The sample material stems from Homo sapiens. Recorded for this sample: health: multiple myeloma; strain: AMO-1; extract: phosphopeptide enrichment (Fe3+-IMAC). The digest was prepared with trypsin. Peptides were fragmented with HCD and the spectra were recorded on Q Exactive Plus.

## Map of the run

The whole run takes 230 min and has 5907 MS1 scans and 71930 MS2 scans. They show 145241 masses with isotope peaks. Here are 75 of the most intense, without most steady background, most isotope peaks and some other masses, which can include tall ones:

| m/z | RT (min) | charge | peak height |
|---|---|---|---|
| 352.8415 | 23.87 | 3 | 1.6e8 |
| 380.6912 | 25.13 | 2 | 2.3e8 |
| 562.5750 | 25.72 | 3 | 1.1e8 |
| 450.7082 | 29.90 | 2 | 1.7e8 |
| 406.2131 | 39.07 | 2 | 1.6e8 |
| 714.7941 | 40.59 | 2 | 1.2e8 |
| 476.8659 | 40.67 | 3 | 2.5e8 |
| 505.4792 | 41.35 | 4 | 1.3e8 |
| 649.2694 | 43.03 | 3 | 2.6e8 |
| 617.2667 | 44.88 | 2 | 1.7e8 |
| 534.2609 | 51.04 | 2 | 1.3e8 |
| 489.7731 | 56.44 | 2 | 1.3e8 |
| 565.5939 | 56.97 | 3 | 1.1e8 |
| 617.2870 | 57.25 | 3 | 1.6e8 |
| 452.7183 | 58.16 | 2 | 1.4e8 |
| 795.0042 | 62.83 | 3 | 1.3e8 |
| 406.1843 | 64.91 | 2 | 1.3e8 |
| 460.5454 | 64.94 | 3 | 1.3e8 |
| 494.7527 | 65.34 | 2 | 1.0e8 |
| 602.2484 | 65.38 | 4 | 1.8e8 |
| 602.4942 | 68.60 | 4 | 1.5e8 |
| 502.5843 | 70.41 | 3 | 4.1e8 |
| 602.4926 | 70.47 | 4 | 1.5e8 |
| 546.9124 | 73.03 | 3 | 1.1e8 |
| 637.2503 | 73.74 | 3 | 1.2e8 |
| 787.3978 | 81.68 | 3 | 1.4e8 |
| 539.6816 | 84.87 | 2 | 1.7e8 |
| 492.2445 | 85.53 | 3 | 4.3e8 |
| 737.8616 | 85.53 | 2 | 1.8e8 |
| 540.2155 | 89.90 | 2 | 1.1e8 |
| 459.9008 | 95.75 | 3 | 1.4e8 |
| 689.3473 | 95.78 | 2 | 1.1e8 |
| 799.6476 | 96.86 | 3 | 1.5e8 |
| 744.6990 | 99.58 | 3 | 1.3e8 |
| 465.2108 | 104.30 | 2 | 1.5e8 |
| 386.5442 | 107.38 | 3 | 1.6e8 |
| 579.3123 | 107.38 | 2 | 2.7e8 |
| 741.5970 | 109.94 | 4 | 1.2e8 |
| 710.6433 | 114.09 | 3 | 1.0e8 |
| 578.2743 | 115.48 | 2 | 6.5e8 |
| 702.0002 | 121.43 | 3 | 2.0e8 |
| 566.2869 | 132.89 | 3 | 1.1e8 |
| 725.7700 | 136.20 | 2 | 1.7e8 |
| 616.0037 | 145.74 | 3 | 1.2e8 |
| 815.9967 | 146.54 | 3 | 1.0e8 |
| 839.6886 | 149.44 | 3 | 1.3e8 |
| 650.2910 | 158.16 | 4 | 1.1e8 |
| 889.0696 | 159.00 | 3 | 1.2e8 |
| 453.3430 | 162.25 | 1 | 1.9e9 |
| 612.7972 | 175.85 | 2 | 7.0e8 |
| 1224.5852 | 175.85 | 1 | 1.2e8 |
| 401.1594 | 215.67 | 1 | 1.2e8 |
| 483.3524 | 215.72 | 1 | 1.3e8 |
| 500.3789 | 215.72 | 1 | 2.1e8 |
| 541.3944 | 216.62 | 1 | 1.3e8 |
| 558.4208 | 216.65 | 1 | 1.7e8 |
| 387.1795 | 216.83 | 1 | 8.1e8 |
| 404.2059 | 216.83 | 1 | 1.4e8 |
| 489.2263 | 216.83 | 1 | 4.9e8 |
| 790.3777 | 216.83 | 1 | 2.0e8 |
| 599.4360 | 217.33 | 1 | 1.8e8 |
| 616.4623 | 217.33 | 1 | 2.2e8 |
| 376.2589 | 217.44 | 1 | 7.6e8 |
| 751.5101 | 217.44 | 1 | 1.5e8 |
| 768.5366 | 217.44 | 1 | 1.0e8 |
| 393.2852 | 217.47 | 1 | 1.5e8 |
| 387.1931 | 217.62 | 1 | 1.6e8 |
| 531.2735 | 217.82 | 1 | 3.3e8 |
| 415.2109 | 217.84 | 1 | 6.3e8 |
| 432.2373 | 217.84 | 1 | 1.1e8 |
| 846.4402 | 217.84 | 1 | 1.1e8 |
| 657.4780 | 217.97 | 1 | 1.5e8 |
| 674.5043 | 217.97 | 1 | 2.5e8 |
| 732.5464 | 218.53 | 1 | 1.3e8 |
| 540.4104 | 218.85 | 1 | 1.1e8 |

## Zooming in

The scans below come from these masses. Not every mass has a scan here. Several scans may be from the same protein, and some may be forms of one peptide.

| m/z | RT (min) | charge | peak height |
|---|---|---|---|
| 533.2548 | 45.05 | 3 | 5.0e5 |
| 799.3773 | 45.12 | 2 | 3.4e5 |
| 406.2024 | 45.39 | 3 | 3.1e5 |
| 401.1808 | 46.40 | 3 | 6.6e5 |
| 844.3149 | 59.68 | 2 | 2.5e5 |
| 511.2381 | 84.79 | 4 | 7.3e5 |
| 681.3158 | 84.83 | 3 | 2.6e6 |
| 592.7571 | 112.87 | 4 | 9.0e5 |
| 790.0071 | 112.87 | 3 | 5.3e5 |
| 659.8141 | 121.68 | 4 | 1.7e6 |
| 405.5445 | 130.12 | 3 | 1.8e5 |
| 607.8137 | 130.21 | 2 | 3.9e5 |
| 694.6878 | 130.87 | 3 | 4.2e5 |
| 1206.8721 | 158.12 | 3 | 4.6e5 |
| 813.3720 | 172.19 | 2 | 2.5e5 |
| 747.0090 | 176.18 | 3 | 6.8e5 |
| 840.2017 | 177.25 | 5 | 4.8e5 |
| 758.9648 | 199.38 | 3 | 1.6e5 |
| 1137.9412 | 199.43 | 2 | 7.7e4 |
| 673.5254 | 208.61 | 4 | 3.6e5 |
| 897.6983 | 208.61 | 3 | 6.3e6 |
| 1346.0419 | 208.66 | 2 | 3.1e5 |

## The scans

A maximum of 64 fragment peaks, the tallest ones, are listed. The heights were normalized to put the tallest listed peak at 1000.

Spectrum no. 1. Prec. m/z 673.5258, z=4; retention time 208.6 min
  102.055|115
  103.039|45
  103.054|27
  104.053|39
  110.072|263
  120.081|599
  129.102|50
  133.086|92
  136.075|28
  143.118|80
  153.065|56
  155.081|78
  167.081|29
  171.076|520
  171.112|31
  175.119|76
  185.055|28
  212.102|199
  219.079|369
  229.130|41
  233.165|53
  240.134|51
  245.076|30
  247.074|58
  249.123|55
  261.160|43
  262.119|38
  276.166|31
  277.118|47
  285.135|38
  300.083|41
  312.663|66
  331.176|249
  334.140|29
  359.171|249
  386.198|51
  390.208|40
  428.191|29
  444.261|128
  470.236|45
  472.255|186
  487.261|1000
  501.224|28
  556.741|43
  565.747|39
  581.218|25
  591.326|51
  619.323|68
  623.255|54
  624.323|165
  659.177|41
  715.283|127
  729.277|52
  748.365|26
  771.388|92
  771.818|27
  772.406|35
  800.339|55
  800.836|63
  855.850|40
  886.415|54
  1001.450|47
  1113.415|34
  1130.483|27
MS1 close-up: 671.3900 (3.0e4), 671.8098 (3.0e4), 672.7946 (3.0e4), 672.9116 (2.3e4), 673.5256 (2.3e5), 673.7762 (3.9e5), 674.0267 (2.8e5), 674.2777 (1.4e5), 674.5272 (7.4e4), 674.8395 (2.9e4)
Annotated peaks: 487.261 (y4) | 120.081 (F immonium) | 219.079 (a2) | 110.072 (H immonium) | 359.171 (int. PGGF) | 212.102 (int. PN) | 472.255 (int. PGGFL) | 624.323 (y5) | 715.283 (y12-H3PO4²⁺) | 102.055 (E immonium) | 771.388 (y6) | 143.118 (int. GL-CO) | 155.081 (int. PG) | 175.119 (y1) | 619.323 (int. PGGFLF) | 312.663 (y5²⁺) | 800.836 (y14-H3PO4²⁺ M+1) | 247.074 (b2) | 249.123 (int. FE-CO) | 800.339 (y14-H3PO4²⁺) | 886.415 (y7) | 623.255 (y10²⁺) | 233.165 (int. FL-CO) | 386.198 (y6²⁺) | 277.118 (int. FE) | 1001.450 (y8) | 470.236 (y4-NH3) | 261.160 (int. FL) | 556.741 (y9-H2O²⁺) | 390.208 (y3) | 104.053 (M immonium) | 565.747 (y9²⁺) | 262.119 (int. GGF) | 285.135 (int. FH) | 276.166 (y2) | 171.112 (int. GL) | 245.076 (int. DE) | 334.140 (int. FEG) | 501.224 (y8²⁺) | 771.818 (y13-H3PO4²⁺) | 1130.483 (y9)
Ranking:
1) DMPGGFLFEGLS[Phospho]DDEDDFHPNTR - 99%
Protein: Ubiquitin-like protein 7 (UBL7, Q96S82)

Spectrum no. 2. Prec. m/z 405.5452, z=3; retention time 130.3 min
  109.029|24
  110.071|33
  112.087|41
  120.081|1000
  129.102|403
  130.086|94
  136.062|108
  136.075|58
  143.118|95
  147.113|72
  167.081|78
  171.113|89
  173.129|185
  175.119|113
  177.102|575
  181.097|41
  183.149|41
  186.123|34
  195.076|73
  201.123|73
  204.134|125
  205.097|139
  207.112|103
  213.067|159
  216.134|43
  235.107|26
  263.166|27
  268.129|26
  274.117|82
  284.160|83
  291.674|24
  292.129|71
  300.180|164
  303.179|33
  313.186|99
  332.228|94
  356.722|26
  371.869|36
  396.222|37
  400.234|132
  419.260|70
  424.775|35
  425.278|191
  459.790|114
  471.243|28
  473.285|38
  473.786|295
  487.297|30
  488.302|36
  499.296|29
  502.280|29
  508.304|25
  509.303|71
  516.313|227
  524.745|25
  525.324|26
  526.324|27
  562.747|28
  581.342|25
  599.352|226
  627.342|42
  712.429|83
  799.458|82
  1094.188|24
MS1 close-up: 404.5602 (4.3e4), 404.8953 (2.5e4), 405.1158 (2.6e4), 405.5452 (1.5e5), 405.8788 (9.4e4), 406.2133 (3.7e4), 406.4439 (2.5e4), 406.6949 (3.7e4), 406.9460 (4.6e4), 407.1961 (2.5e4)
Annotated peaks: 120.081 (F immonium) | 177.102 (int. GF-CO) | 129.102 (y1-H2O) | 516.313 (y5) | 599.352 (y6-H3PO4) | 173.129 (int. SL-CO) | 300.180 (y6-H3PO4²⁺) | 205.097 (int. GF) | 400.234 (y8-H3PO4²⁺) | 204.134 (y2) | 207.112 (int. FS-CO) | 313.186 (int. PSK) | 143.118 (a2) | 130.086 (y1-NH3) | 332.228 (y3) | 171.113 (b2) | 712.429 (y7-H3PO4) | 799.458 (y8-H3PO4) | 274.117 (int. GFS-H2O) | 201.123 (int. SL) | 147.113 (y1) | 292.129 (int. GFS) | 419.260 (y4) | 216.134 (int. SK) | 186.123 (y2-H2O) | 502.280 (y10-H3PO4²⁺) | 356.722 (y7-H3PO4²⁺) | 235.107 (int. FS)
Ranking:
1) LGFSLT[Phospho]PSKGK - 99%
Protein: Coilin (COIL, P38432)

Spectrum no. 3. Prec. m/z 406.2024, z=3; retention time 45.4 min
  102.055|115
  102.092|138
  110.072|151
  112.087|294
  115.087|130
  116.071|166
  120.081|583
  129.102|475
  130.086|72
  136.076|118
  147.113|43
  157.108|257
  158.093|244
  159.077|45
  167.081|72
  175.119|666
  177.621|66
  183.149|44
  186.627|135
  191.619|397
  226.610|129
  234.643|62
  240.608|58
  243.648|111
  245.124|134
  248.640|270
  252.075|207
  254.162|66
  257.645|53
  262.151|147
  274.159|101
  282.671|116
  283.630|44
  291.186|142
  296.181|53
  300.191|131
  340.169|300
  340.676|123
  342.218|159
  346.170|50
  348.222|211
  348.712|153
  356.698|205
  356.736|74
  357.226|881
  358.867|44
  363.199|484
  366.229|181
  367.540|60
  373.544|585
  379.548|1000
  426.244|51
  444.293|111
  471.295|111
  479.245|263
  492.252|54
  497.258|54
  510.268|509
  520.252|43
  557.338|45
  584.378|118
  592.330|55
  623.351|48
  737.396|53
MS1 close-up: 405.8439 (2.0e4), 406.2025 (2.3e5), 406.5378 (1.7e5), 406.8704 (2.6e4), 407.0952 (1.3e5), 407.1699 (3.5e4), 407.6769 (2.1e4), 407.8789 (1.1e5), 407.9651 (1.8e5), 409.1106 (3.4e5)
Annotated peaks: 175.119 (y1) | 373.544 (precursor-H3PO4³⁺) | 120.081 (F immonium) | 510.268 (y4) | 363.199 (y3) | 191.619 (b3-H3PO4²⁺) | 112.087 (R-NH3 immonium) | 248.640 (b4-H3PO4²⁺) | 157.108 (b2²⁺) | 158.093 (y1-NH3) | 262.151 (y2) | 245.124 (y2-NH3) | 240.608 (b3²⁺) | 492.252 (y4-H2O) | 737.396 (y6) | 296.181 (b2-NH3) | 346.170 (y3-NH3) | 623.351 (y5)
Ranking:
1) RRS[Phospho]NLFTSR - 50%
2) RRS[Phospho]NIFTSR - 50%
These differ only by I and L, which have the same mass.
Protein: Arf-GAP with GTPase, ANK repeat and PH domain-containing protein 3 (AGAP3, Q96P47) (or a close relative)

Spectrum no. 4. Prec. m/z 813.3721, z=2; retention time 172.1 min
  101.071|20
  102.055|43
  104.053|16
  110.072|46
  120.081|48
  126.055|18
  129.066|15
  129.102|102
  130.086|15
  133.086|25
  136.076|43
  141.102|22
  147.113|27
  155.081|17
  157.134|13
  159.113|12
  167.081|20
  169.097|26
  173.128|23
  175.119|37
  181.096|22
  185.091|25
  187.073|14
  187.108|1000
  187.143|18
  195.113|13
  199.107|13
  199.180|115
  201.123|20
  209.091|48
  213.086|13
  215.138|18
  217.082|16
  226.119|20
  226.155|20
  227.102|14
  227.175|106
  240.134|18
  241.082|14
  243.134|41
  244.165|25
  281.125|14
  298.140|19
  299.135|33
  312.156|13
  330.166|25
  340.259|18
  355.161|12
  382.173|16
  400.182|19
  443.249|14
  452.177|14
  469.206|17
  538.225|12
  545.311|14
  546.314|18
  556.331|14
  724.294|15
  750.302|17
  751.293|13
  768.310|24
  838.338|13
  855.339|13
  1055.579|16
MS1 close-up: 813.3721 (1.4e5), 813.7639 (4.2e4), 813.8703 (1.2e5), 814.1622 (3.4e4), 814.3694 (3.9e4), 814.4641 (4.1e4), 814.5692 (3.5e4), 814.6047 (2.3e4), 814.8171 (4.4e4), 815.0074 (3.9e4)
Annotated peaks: 187.108 (y2) | 199.180 (a2) | 227.175 (b2) | 209.091 (int. EP-H2O) | 102.055 (E immonium) | 243.134 (int. IE) | 299.135 (int. PSN) | 169.097 (y2-H2O) | 330.166 (int. IES) | 185.091 (int. SP) | 167.081 (int. SP-H2O) | 400.182 (int. PSNT) | 298.140 (y3-H2O) | 215.138 (int. IE-CO) | 340.259 (b3) | 217.082 (int. ES) | 556.331 (b5) | 227.102 (int. EP) | 443.249 (int. IIES) | 281.125 (int. PSN-H2O) | 199.107 (int. EP-CO) | 312.156 (int. IES-H2O)
Ranking:
1) LIIESPSNTS[Phospho]STEPA - 25%
2) LIIESPSNTSS[Phospho]TEPA - 20%
3) LIIESPSNTSST[Phospho]EPA - 15%
4) LIIESPS[Phospho]NTSSTEPA - 10%
Positional isomers that this scan does not fully resolve.
Protein: Coilin (COIL, P38432), if the peptide is right

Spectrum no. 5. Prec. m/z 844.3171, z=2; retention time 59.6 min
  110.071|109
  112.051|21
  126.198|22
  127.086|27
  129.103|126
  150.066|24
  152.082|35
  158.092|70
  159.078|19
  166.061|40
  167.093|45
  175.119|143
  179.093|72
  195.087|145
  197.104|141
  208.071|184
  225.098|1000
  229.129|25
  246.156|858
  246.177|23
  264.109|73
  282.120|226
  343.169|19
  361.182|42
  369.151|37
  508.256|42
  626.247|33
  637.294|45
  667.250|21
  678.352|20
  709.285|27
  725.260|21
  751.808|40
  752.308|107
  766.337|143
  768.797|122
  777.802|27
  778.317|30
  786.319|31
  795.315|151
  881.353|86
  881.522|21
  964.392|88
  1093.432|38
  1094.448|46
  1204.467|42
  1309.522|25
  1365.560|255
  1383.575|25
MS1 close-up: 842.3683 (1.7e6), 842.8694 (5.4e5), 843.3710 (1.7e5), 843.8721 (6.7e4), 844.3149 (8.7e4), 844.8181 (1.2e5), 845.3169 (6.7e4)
Annotated peaks: none made
Ranking: none found

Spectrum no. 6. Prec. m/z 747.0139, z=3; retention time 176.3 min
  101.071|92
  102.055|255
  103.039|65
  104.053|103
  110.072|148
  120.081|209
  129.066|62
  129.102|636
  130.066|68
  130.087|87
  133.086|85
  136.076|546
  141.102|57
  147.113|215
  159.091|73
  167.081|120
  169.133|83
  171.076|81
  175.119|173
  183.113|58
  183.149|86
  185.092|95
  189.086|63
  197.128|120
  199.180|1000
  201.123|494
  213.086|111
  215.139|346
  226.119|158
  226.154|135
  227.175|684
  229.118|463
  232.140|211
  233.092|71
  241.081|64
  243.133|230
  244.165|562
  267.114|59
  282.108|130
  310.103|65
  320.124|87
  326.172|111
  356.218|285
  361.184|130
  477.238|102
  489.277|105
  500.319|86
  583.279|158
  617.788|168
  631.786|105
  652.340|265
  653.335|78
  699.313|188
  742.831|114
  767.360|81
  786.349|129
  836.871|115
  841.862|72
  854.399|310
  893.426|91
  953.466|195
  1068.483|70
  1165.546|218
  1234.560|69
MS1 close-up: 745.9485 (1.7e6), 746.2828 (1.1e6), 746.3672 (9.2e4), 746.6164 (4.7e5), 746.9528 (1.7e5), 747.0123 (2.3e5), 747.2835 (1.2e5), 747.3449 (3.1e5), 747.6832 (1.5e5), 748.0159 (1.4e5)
Annotated peaks: 199.180 (a2) | 227.175 (b2) | 136.076 (Y immonium) | 215.139 (int. LT) | 854.399 (y7) | 356.218 (b3) | 652.340 (y5) | 102.055 (E immonium) | 243.133 (int. LE) | 1165.546 (y10) | 232.140 (y2) | 953.466 (y8) | 699.313 (y12-H3PO4²⁺) | 175.119 (y1) | 617.788 (y11-H3PO4²⁺) | 583.279 (y10²⁺) | 361.184 (y3) | 786.349 (y14-H3PO4²⁺) | 197.128 (int. LT-H2O) | 836.871 (y15-H3PO4²⁺) | 742.831 (y13-H3PO4²⁺) | 213.086 (int. PD) | 489.277 (y4) | 477.238 (y8²⁺) | 185.092 (int. PD-CO) | 767.360 (y6) | 171.076 (int. TS-H2O) | 1068.483 (y9) | 1234.560 (y11-H3PO4) | 189.086 (int. TS)
Ranking:
1) LLELTSSYS[Phospho]PDVSDYKEGR - 99%
Protein: Coilin (COIL, P38432)

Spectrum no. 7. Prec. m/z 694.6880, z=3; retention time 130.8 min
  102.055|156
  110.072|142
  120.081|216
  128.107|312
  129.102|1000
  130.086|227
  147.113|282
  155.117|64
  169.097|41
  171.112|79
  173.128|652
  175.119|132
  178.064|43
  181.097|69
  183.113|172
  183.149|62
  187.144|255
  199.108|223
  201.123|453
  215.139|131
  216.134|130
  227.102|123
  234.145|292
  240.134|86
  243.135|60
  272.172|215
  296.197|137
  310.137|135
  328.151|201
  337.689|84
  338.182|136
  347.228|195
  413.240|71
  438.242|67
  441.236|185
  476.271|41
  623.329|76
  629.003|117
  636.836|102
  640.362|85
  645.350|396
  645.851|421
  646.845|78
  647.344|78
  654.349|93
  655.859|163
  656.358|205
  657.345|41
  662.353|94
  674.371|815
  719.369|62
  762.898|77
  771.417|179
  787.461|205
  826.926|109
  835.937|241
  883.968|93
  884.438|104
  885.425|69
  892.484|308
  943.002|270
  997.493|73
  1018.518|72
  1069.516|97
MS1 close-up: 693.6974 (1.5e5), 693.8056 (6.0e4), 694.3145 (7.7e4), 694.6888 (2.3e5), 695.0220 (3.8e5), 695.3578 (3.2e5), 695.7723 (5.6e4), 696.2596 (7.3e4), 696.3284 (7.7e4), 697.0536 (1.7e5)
Annotated peaks: 129.102 (y1-H2O) | 674.371 (y6) | 173.128 (a2) | 201.123 (b2) | 892.484 (y16-H3PO4²⁺) | 234.145 (y2) | 147.113 (y1) | 943.002 (y17-H3PO4²⁺) | 187.144 (int. TL-CO) | 835.937 (y15-H3PO4²⁺) | 130.086 (y1-NH3) | 199.108 (int. PT) | 656.358 (y6-H2O) | 787.461 (y7) | 328.151 (int. PTE) | 347.228 (y3) | 441.236 (int. LPTE) | 771.417 (y14-H3PO4²⁺) | 183.113 (b2-H2O) | 655.859 (b12-H3PO4²⁺) | 102.055 (E immonium) | 296.197 (b3-H2O) | 310.137 (int. PTE-H2O) | 215.139 (int. TL) | 216.134 (y2-H2O) | 1069.516 (b10-H3PO4) | 337.689 (y6²⁺) | 171.112 (int. PT-CO) | 181.097 (int. PT-H2O) | 243.135 (int. LE) | 476.271 (y4) | 657.345 (y6-NH3)
Ranking:
1) VTLEARNS[Phospho]SEKLPTELSK - 50%
2) VTLEARNSS[Phospho]EKLPTELSK - 45%
Positional isomers that this scan does not fully resolve.
Protein: Coilin (COIL, P38432)

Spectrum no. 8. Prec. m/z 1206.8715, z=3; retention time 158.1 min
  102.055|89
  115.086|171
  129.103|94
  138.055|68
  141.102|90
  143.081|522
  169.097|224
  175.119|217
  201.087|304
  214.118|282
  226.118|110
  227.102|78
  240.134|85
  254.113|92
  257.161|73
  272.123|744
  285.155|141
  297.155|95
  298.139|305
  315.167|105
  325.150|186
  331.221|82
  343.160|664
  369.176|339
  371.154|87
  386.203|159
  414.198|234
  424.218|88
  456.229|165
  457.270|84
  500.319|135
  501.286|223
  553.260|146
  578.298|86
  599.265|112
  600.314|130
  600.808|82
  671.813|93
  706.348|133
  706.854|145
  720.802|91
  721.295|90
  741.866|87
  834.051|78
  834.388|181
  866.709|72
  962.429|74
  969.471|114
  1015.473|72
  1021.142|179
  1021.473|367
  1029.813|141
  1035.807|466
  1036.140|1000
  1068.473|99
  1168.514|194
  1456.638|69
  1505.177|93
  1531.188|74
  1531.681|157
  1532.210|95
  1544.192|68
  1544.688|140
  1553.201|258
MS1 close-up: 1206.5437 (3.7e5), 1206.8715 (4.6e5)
Annotated peaks: 272.123 (b3) | 343.160 (b4) | 143.081 (b2) | 369.176 (int. EAAP) | 414.198 (b5) | 501.286 (y4-H3PO4) | 175.119 (y1) | 325.150 (b4-H2O) | 115.086 (a2) | 386.203 (a5) | 553.260 (int. PPTQE) | 706.854 (y13-H3PO4²⁺ M+1) | 1544.688 (y28-H2O²⁺) | 706.348 (y13-H3PO4²⁺) | 600.314 (y11-H3PO4²⁺) | 969.471 (y18-H3PO4²⁺) | 599.265 (y4) | 315.167 (a4) | 297.155 (int. QAP) | 254.113 (b3-H2O) | 102.055 (E immonium) | 424.218 (int. PPTQ) | 741.866 (y14-H3PO4²⁺) | 240.134 (int. AAP) | 331.221 (y2)
Ranking:
1) AAEAAPPTQEAQGETEPTEQAPDALEQAADTS[Phospho]RR isolated at M+2 - 40%
2) AAEAAPPTQEAQGETEPTEQAPDALEQAADT[Phospho]SRR isolated at M+2 - 30%
3) AAEAAPPTQ[Deamidated]EAQGETEPTEQAPDALEQAADT[Phospho]SRR isolated at M+1 - 10%
4) AAEAAPPTQEAQ[Deamidated]GETEPTEQAPDALEQAADT[Phospho]SRR isolated at M+1 - 5%
Protein: Cell cycle and apoptosis regulator protein 2 (CCAR2, Q8N163)

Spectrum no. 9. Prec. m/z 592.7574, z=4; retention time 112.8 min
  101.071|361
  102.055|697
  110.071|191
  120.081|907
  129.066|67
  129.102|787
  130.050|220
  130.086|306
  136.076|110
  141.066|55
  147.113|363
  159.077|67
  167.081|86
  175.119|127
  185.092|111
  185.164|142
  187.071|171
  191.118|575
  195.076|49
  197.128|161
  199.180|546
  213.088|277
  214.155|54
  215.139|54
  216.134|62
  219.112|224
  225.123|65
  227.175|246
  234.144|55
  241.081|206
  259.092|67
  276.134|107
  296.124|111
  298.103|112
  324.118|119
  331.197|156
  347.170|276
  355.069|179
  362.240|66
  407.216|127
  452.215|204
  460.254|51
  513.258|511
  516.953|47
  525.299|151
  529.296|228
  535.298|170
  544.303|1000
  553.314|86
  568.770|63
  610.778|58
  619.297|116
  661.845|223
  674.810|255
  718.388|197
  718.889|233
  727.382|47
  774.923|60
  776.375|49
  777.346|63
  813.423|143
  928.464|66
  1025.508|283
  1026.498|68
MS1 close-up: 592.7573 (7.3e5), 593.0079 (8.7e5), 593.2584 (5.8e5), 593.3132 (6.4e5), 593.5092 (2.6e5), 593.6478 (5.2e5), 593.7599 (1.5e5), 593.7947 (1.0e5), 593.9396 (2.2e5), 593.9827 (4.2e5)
Annotated peaks: 120.081 (F immonium) | 129.102 (y1-H2O) | 102.055 (E immonium) | 191.118 (a2) | 513.258 (y8²⁺) | 147.113 (y1) | 101.071 (Q immonium) | 130.086 (y1-NH3) | 1025.508 (y8) | 347.170 (b3) | 219.112 (b2) | 525.299 (y4) | 813.423 (y6) | 407.216 (y6²⁺) | 619.297 (y10-H3PO4²⁺) | 136.076 (Y immonium) | 928.464 (y7) | 362.240 (y3) | 568.770 (y9-H2O²⁺) | 460.254 (b4)
Ranking:
1) AFQLEEGEET[Phospho]EPDC[Carbamidomethyl]KYSKK - 99%
Protein: Coilin (COIL, P38432)

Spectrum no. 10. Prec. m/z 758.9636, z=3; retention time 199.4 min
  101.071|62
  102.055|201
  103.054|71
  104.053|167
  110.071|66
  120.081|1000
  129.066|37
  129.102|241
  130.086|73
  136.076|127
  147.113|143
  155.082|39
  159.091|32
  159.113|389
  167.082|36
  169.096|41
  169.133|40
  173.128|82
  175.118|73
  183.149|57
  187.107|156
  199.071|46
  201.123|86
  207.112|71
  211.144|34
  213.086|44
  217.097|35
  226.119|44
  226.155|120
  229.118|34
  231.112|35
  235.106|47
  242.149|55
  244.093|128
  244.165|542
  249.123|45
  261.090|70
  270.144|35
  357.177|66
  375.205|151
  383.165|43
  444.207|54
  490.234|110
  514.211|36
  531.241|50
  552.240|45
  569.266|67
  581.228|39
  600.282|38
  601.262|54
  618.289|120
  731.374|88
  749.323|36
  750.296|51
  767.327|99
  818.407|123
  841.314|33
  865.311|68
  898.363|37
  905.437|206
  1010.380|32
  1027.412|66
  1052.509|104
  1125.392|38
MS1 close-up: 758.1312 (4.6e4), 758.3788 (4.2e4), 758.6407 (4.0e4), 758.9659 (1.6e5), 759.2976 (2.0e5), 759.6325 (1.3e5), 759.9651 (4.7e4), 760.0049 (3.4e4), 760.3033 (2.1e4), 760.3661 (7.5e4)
Annotated peaks: 120.081 (F immonium) | 244.165 (y2) | 159.113 (a2) | 129.102 (y1-H2O) | 905.437 (y8) | 102.055 (E immonium) | 104.053 (M immonium) | 187.107 (b2) | 375.205 (y3) | 147.113 (y1) | 244.093 (int. QD) | 818.407 (y7) | 226.155 (y2-H2O) | 618.289 (y5) | 490.234 (y4) | 1052.509 (y9) | 731.374 (y6) | 201.123 (int. SL) | 173.128 (int. SL-CO) | 130.086 (y1-NH3) | 207.112 (int. FS-CO) | 261.090 (int. EM) | 865.311 (b8-H3PO4) | 569.266 (b6-H3PO4) | 357.177 (int. LQD) | 101.071 (Q immonium) | 242.149 (int. LQ) | 444.207 (int. SLQD) | 601.262 (y5-NH3) | 235.106 (int. FS) | 169.096 (b2-H2O) | 1125.392 (b10-H3PO4) | 600.282 (y5-H2O) | 217.097 (int. FS-H2O)
Ranking:
1) SVAS[Phospho]NQS[Phospho]EMEFSSLQDMPK - 90%
2) S[Phospho]VASNQS[Phospho]EMEFSSLQDMPK - 5%
Positional isomers that this scan does not fully resolve.
Protein: Cell cycle and apoptosis regulator protein 2 (CCAR2, Q8N163)

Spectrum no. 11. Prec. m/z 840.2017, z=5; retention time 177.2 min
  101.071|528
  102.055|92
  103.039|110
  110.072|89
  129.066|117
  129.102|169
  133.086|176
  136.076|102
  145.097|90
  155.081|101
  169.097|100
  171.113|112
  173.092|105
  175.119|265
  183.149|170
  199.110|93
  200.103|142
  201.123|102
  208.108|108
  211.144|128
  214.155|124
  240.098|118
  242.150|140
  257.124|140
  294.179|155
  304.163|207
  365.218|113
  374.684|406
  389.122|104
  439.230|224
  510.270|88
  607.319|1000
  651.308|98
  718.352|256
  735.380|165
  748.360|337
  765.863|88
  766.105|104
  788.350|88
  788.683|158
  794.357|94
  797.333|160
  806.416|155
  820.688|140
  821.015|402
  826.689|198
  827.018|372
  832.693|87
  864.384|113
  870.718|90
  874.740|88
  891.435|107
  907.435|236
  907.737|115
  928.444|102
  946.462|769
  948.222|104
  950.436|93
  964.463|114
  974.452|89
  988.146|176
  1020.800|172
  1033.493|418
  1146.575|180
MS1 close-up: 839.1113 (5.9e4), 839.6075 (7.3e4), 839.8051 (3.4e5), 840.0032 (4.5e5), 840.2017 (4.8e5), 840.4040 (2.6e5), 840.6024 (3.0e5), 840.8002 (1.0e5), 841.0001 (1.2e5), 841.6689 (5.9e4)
Annotated peaks: none made
Ranking: unknown

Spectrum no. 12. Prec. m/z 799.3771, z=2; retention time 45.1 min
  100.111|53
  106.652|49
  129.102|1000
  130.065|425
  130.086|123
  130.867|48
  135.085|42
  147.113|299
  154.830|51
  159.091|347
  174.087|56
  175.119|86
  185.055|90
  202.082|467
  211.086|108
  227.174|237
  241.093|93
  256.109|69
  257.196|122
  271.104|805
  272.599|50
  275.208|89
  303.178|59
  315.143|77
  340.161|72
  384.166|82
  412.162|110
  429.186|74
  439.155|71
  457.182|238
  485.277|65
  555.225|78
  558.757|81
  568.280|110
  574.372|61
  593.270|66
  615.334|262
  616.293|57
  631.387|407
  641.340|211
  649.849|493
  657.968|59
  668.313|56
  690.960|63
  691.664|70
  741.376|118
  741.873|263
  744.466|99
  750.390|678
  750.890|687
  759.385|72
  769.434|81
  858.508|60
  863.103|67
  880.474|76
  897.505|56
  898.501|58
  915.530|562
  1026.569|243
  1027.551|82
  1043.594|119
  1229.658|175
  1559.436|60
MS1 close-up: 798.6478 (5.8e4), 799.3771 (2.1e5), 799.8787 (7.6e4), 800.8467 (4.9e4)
Annotated peaks: 129.102 (y1-H2O) | 271.104 (b3-H3PO4) | 750.890 (precursor-H3PO4²⁺ M+1) | 750.390 (precursor-H3PO4²⁺) | 915.530 (y9) | 649.849 (y12-H3PO4²⁺) | 202.082 (b2) | 631.387 (y6) | 159.091 (W immonium) | 147.113 (y1) | 615.334 (y11²⁺) | 1026.569 (y10-NH3) | 457.182 (b4-H3PO4) | 1229.658 (y11) | 130.086 (y1-NH3) | 257.196 (y2-H2O) | 1043.594 (y10) | 744.466 (y7) | 185.055 (b2-NH3) | 275.208 (y2) | 315.143 (int. WQ) | 574.372 (y5) | 858.508 (y8) | 898.501 (y9-NH3) | 174.087 (a2)
Ranking:
1) SNS[Phospho]WQGNLGGNKKK - 99%
Protein: Disintegrin and metalloproteinase domain-containing protein 22 (ADAM22, Q9P0K1)

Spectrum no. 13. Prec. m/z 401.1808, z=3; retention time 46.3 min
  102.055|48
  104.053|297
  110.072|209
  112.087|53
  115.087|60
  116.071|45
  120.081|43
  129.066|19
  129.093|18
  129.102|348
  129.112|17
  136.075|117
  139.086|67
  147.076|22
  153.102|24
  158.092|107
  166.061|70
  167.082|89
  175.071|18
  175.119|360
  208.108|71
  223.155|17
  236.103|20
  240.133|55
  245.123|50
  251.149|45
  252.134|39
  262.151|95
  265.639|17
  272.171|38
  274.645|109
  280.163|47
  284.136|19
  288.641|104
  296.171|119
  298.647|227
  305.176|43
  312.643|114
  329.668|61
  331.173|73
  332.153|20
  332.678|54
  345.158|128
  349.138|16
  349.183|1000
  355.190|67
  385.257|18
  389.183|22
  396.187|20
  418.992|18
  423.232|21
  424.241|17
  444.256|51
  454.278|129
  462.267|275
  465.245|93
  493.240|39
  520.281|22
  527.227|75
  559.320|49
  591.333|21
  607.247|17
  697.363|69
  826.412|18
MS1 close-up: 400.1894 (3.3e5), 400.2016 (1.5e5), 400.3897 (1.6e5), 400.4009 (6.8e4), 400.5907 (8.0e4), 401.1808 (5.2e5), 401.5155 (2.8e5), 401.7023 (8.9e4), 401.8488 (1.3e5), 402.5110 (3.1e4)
Annotated peaks: 349.183 (y3) | 175.119 (y1) | 104.053 (M immonium) | 462.267 (y4) | 158.092 (y1-NH3) | 262.151 (y2) | 331.173 (y3-H2O) | 112.087 (R-NH3 immonium) | 444.256 (y4-H2O) | 245.123 (y2-NH3) | 559.320 (y5) | 102.055 (E immonium) | 280.163 (y5²⁺) | 147.076 (int. SS-CO) | 389.183 (b3) | 332.153 (y3-NH3) | 175.071 (int. SS) | 129.112 (R immonium)
Ranking:
1) MKESS[Phospho]PLSSR - 75%
2) MKES[Phospho]SPLSSR - 20%
Positional isomers that this scan does not fully resolve.
Protein: Phosphatidate phosphatase LPIN1 (LPIN1, Q14693)

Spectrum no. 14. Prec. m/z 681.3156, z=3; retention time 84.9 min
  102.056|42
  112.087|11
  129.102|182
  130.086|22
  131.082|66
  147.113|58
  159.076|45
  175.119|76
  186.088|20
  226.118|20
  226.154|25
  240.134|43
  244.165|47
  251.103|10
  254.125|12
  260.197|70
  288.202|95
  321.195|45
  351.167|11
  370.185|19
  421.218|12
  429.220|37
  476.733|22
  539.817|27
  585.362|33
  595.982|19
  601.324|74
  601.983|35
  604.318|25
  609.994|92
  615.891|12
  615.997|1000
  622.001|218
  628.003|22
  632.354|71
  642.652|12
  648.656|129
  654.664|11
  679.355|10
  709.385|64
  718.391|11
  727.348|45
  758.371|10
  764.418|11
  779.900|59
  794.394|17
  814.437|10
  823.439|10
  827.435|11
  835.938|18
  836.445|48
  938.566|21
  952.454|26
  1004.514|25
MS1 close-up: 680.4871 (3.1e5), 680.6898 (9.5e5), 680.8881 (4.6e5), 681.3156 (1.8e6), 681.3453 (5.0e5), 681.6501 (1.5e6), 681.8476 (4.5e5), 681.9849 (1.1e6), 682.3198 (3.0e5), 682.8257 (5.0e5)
Annotated peaks: 648.656 (precursor-H3PO4³⁺) | 288.202 (y2) | 175.119 (y1) | 131.082 (a2) | 321.195 (y6-H3PO4²⁺) | 159.076 (b2) | 727.348 (b9) | 429.220 (b5) | 952.454 (b11) | 476.733 (b11²⁺) | 370.185 (y6²⁺) | 112.087 (R-NH3 immonium) | 758.371 (y15-H3PO4²⁺)
Ranking:
1) SAGGRPGSGPQLGT[Phospho]GRGT[Phospho]LR - 90%
Protein: PDZ domain-containing protein GIPC1 (GIPC1, O14908)

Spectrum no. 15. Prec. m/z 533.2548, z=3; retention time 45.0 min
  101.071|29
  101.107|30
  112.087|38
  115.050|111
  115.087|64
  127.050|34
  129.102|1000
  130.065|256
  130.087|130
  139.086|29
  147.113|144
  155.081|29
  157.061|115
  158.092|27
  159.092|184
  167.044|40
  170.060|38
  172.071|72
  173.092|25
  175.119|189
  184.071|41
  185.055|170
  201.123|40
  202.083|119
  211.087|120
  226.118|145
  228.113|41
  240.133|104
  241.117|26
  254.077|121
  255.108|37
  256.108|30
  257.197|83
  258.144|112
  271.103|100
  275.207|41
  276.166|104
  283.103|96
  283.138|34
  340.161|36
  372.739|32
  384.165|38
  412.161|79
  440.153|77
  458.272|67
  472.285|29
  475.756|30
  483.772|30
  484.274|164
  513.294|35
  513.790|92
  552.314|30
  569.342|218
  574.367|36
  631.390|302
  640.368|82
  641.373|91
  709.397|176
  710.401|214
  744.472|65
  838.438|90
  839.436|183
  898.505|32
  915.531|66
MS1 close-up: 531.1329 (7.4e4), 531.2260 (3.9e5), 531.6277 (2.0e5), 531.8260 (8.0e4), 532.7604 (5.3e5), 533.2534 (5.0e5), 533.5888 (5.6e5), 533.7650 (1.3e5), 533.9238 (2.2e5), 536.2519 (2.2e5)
The same neutral mass as scan 12, at another charge and at about the same time. Shared peaks include that scan's b2, y1, y2, y5, y6, y7 and y9.
Annotated peaks: 129.102 (y1-H2O) | 631.390 (y6) | 159.092 (W immonium) | 185.055 (b2-NH3) | 147.113 (y1) | 130.087 (y1-NH3) | 202.083 (b2) | 271.103 (b3-H3PO4) | 513.790 (y10-NH3²⁺) | 257.197 (y2-H2O) | 458.272 (y9²⁺) | 915.531 (y9) | 744.472 (y7) | 275.207 (y2) | 184.071 (b2-H2O) | 574.367 (y5) | 898.505 (y9-NH3) | 372.739 (y7²⁺) | 101.107 (K immonium) | 101.071 (Q immonium)
Ranking:
1) SNS[Phospho]WQGNLGGNKKK - 90%
2) S[Phospho]NSWQGNLGGNKKK - 5%
Positional isomers that this scan does not fully resolve.
Protein: Disintegrin and metalloproteinase domain-containing protein 22 (ADAM22, Q9P0K1)

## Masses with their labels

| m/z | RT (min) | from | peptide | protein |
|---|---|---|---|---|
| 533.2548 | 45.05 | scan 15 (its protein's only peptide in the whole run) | SNS[Phospho]WQGNLGGNKKK (site uncertain) | ADAM22 (rests on one peptide) |
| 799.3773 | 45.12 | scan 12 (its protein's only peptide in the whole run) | SNS[Phospho]WQGNLGGNKKK | ADAM22 (rests on one peptide) |
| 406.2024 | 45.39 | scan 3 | RRS[Phospho]NLFTSR (I or L uncertain) | AGAP3 (or a close relative) |
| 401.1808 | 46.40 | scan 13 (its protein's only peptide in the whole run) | MKESS[Phospho]PLSSR (site uncertain) | LPIN1 (rests on one peptide) |
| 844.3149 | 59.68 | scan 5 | no label | - |
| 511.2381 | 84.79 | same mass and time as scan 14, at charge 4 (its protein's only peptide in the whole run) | SAGGRPGSGPQLGT[Phospho]GRGT[Phospho]LR | GIPC1 (rests on one peptide) |
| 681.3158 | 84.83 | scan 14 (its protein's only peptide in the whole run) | SAGGRPGSGPQLGT[Phospho]GRGT[Phospho]LR | GIPC1 (rests on one peptide) |
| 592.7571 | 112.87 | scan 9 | AFQLEEGEET[Phospho]EPDC[Carbamidomethyl]KYSKK | COIL |
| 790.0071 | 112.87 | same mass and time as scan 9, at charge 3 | AFQLEEGEET[Phospho]EPDC[Carbamidomethyl]KYSKK | COIL |
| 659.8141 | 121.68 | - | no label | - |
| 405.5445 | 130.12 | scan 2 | LGFSLT[Phospho]PSKGK | COIL |
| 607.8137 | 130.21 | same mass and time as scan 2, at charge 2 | LGFSLT[Phospho]PSKGK | COIL |
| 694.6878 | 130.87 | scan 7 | VTLEARNS[Phospho]SEKLPTELSK (site uncertain) | COIL |
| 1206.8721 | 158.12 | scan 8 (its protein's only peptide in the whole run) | AAEAAPPTQEAQGETEPTEQAPDALEQAADTS[Phospho]RR isolated at M+2 (modification uncertain) | CCAR2 (rests on one peptide) |
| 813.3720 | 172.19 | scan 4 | LIIESPSNTS[Phospho]STEPA (only a guess) | COIL, if the peptide is right |
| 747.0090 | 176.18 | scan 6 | LLELTSSYS[Phospho]PDVSDYKEGR | COIL |
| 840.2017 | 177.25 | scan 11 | no label | - |
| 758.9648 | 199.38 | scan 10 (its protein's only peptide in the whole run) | SVAS[Phospho]NQS[Phospho]EMEFSSLQDMPK (site uncertain) | CCAR2 (rests on one peptide) |
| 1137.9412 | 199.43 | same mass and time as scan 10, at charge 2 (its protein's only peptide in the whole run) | SVAS[Phospho]NQS[Phospho]EMEFSSLQDMPK (site uncertain) | CCAR2 (rests on one peptide) |
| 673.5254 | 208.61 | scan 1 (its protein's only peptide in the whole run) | DMPGGFLFEGLS[Phospho]DDEDDFHPNTR | UBL7 (rests on one peptide) |
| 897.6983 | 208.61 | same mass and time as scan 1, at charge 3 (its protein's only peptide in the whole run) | DMPGGFLFEGLS[Phospho]DDEDDFHPNTR | UBL7 (rests on one peptide) |
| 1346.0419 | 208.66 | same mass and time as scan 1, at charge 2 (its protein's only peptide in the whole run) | DMPGGFLFEGLS[Phospho]DDEDDFHPNTR | UBL7 (rests on one peptide) |

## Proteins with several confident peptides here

- Scans 2, 6, 7 and 9: 4 peptides of Coilin (COIL, P38432). These scans cover residues 113-131, 264-281, 298-308 and 481-499 of its 576 residues. Scan 4 may belong here too.
- Scans 8 and 10: 2 peptides of Cell cycle and apoptosis regulator protein 2 (CCAR2, Q8N163). These scans cover residues 447-480 and 675-693 of its 923 residues.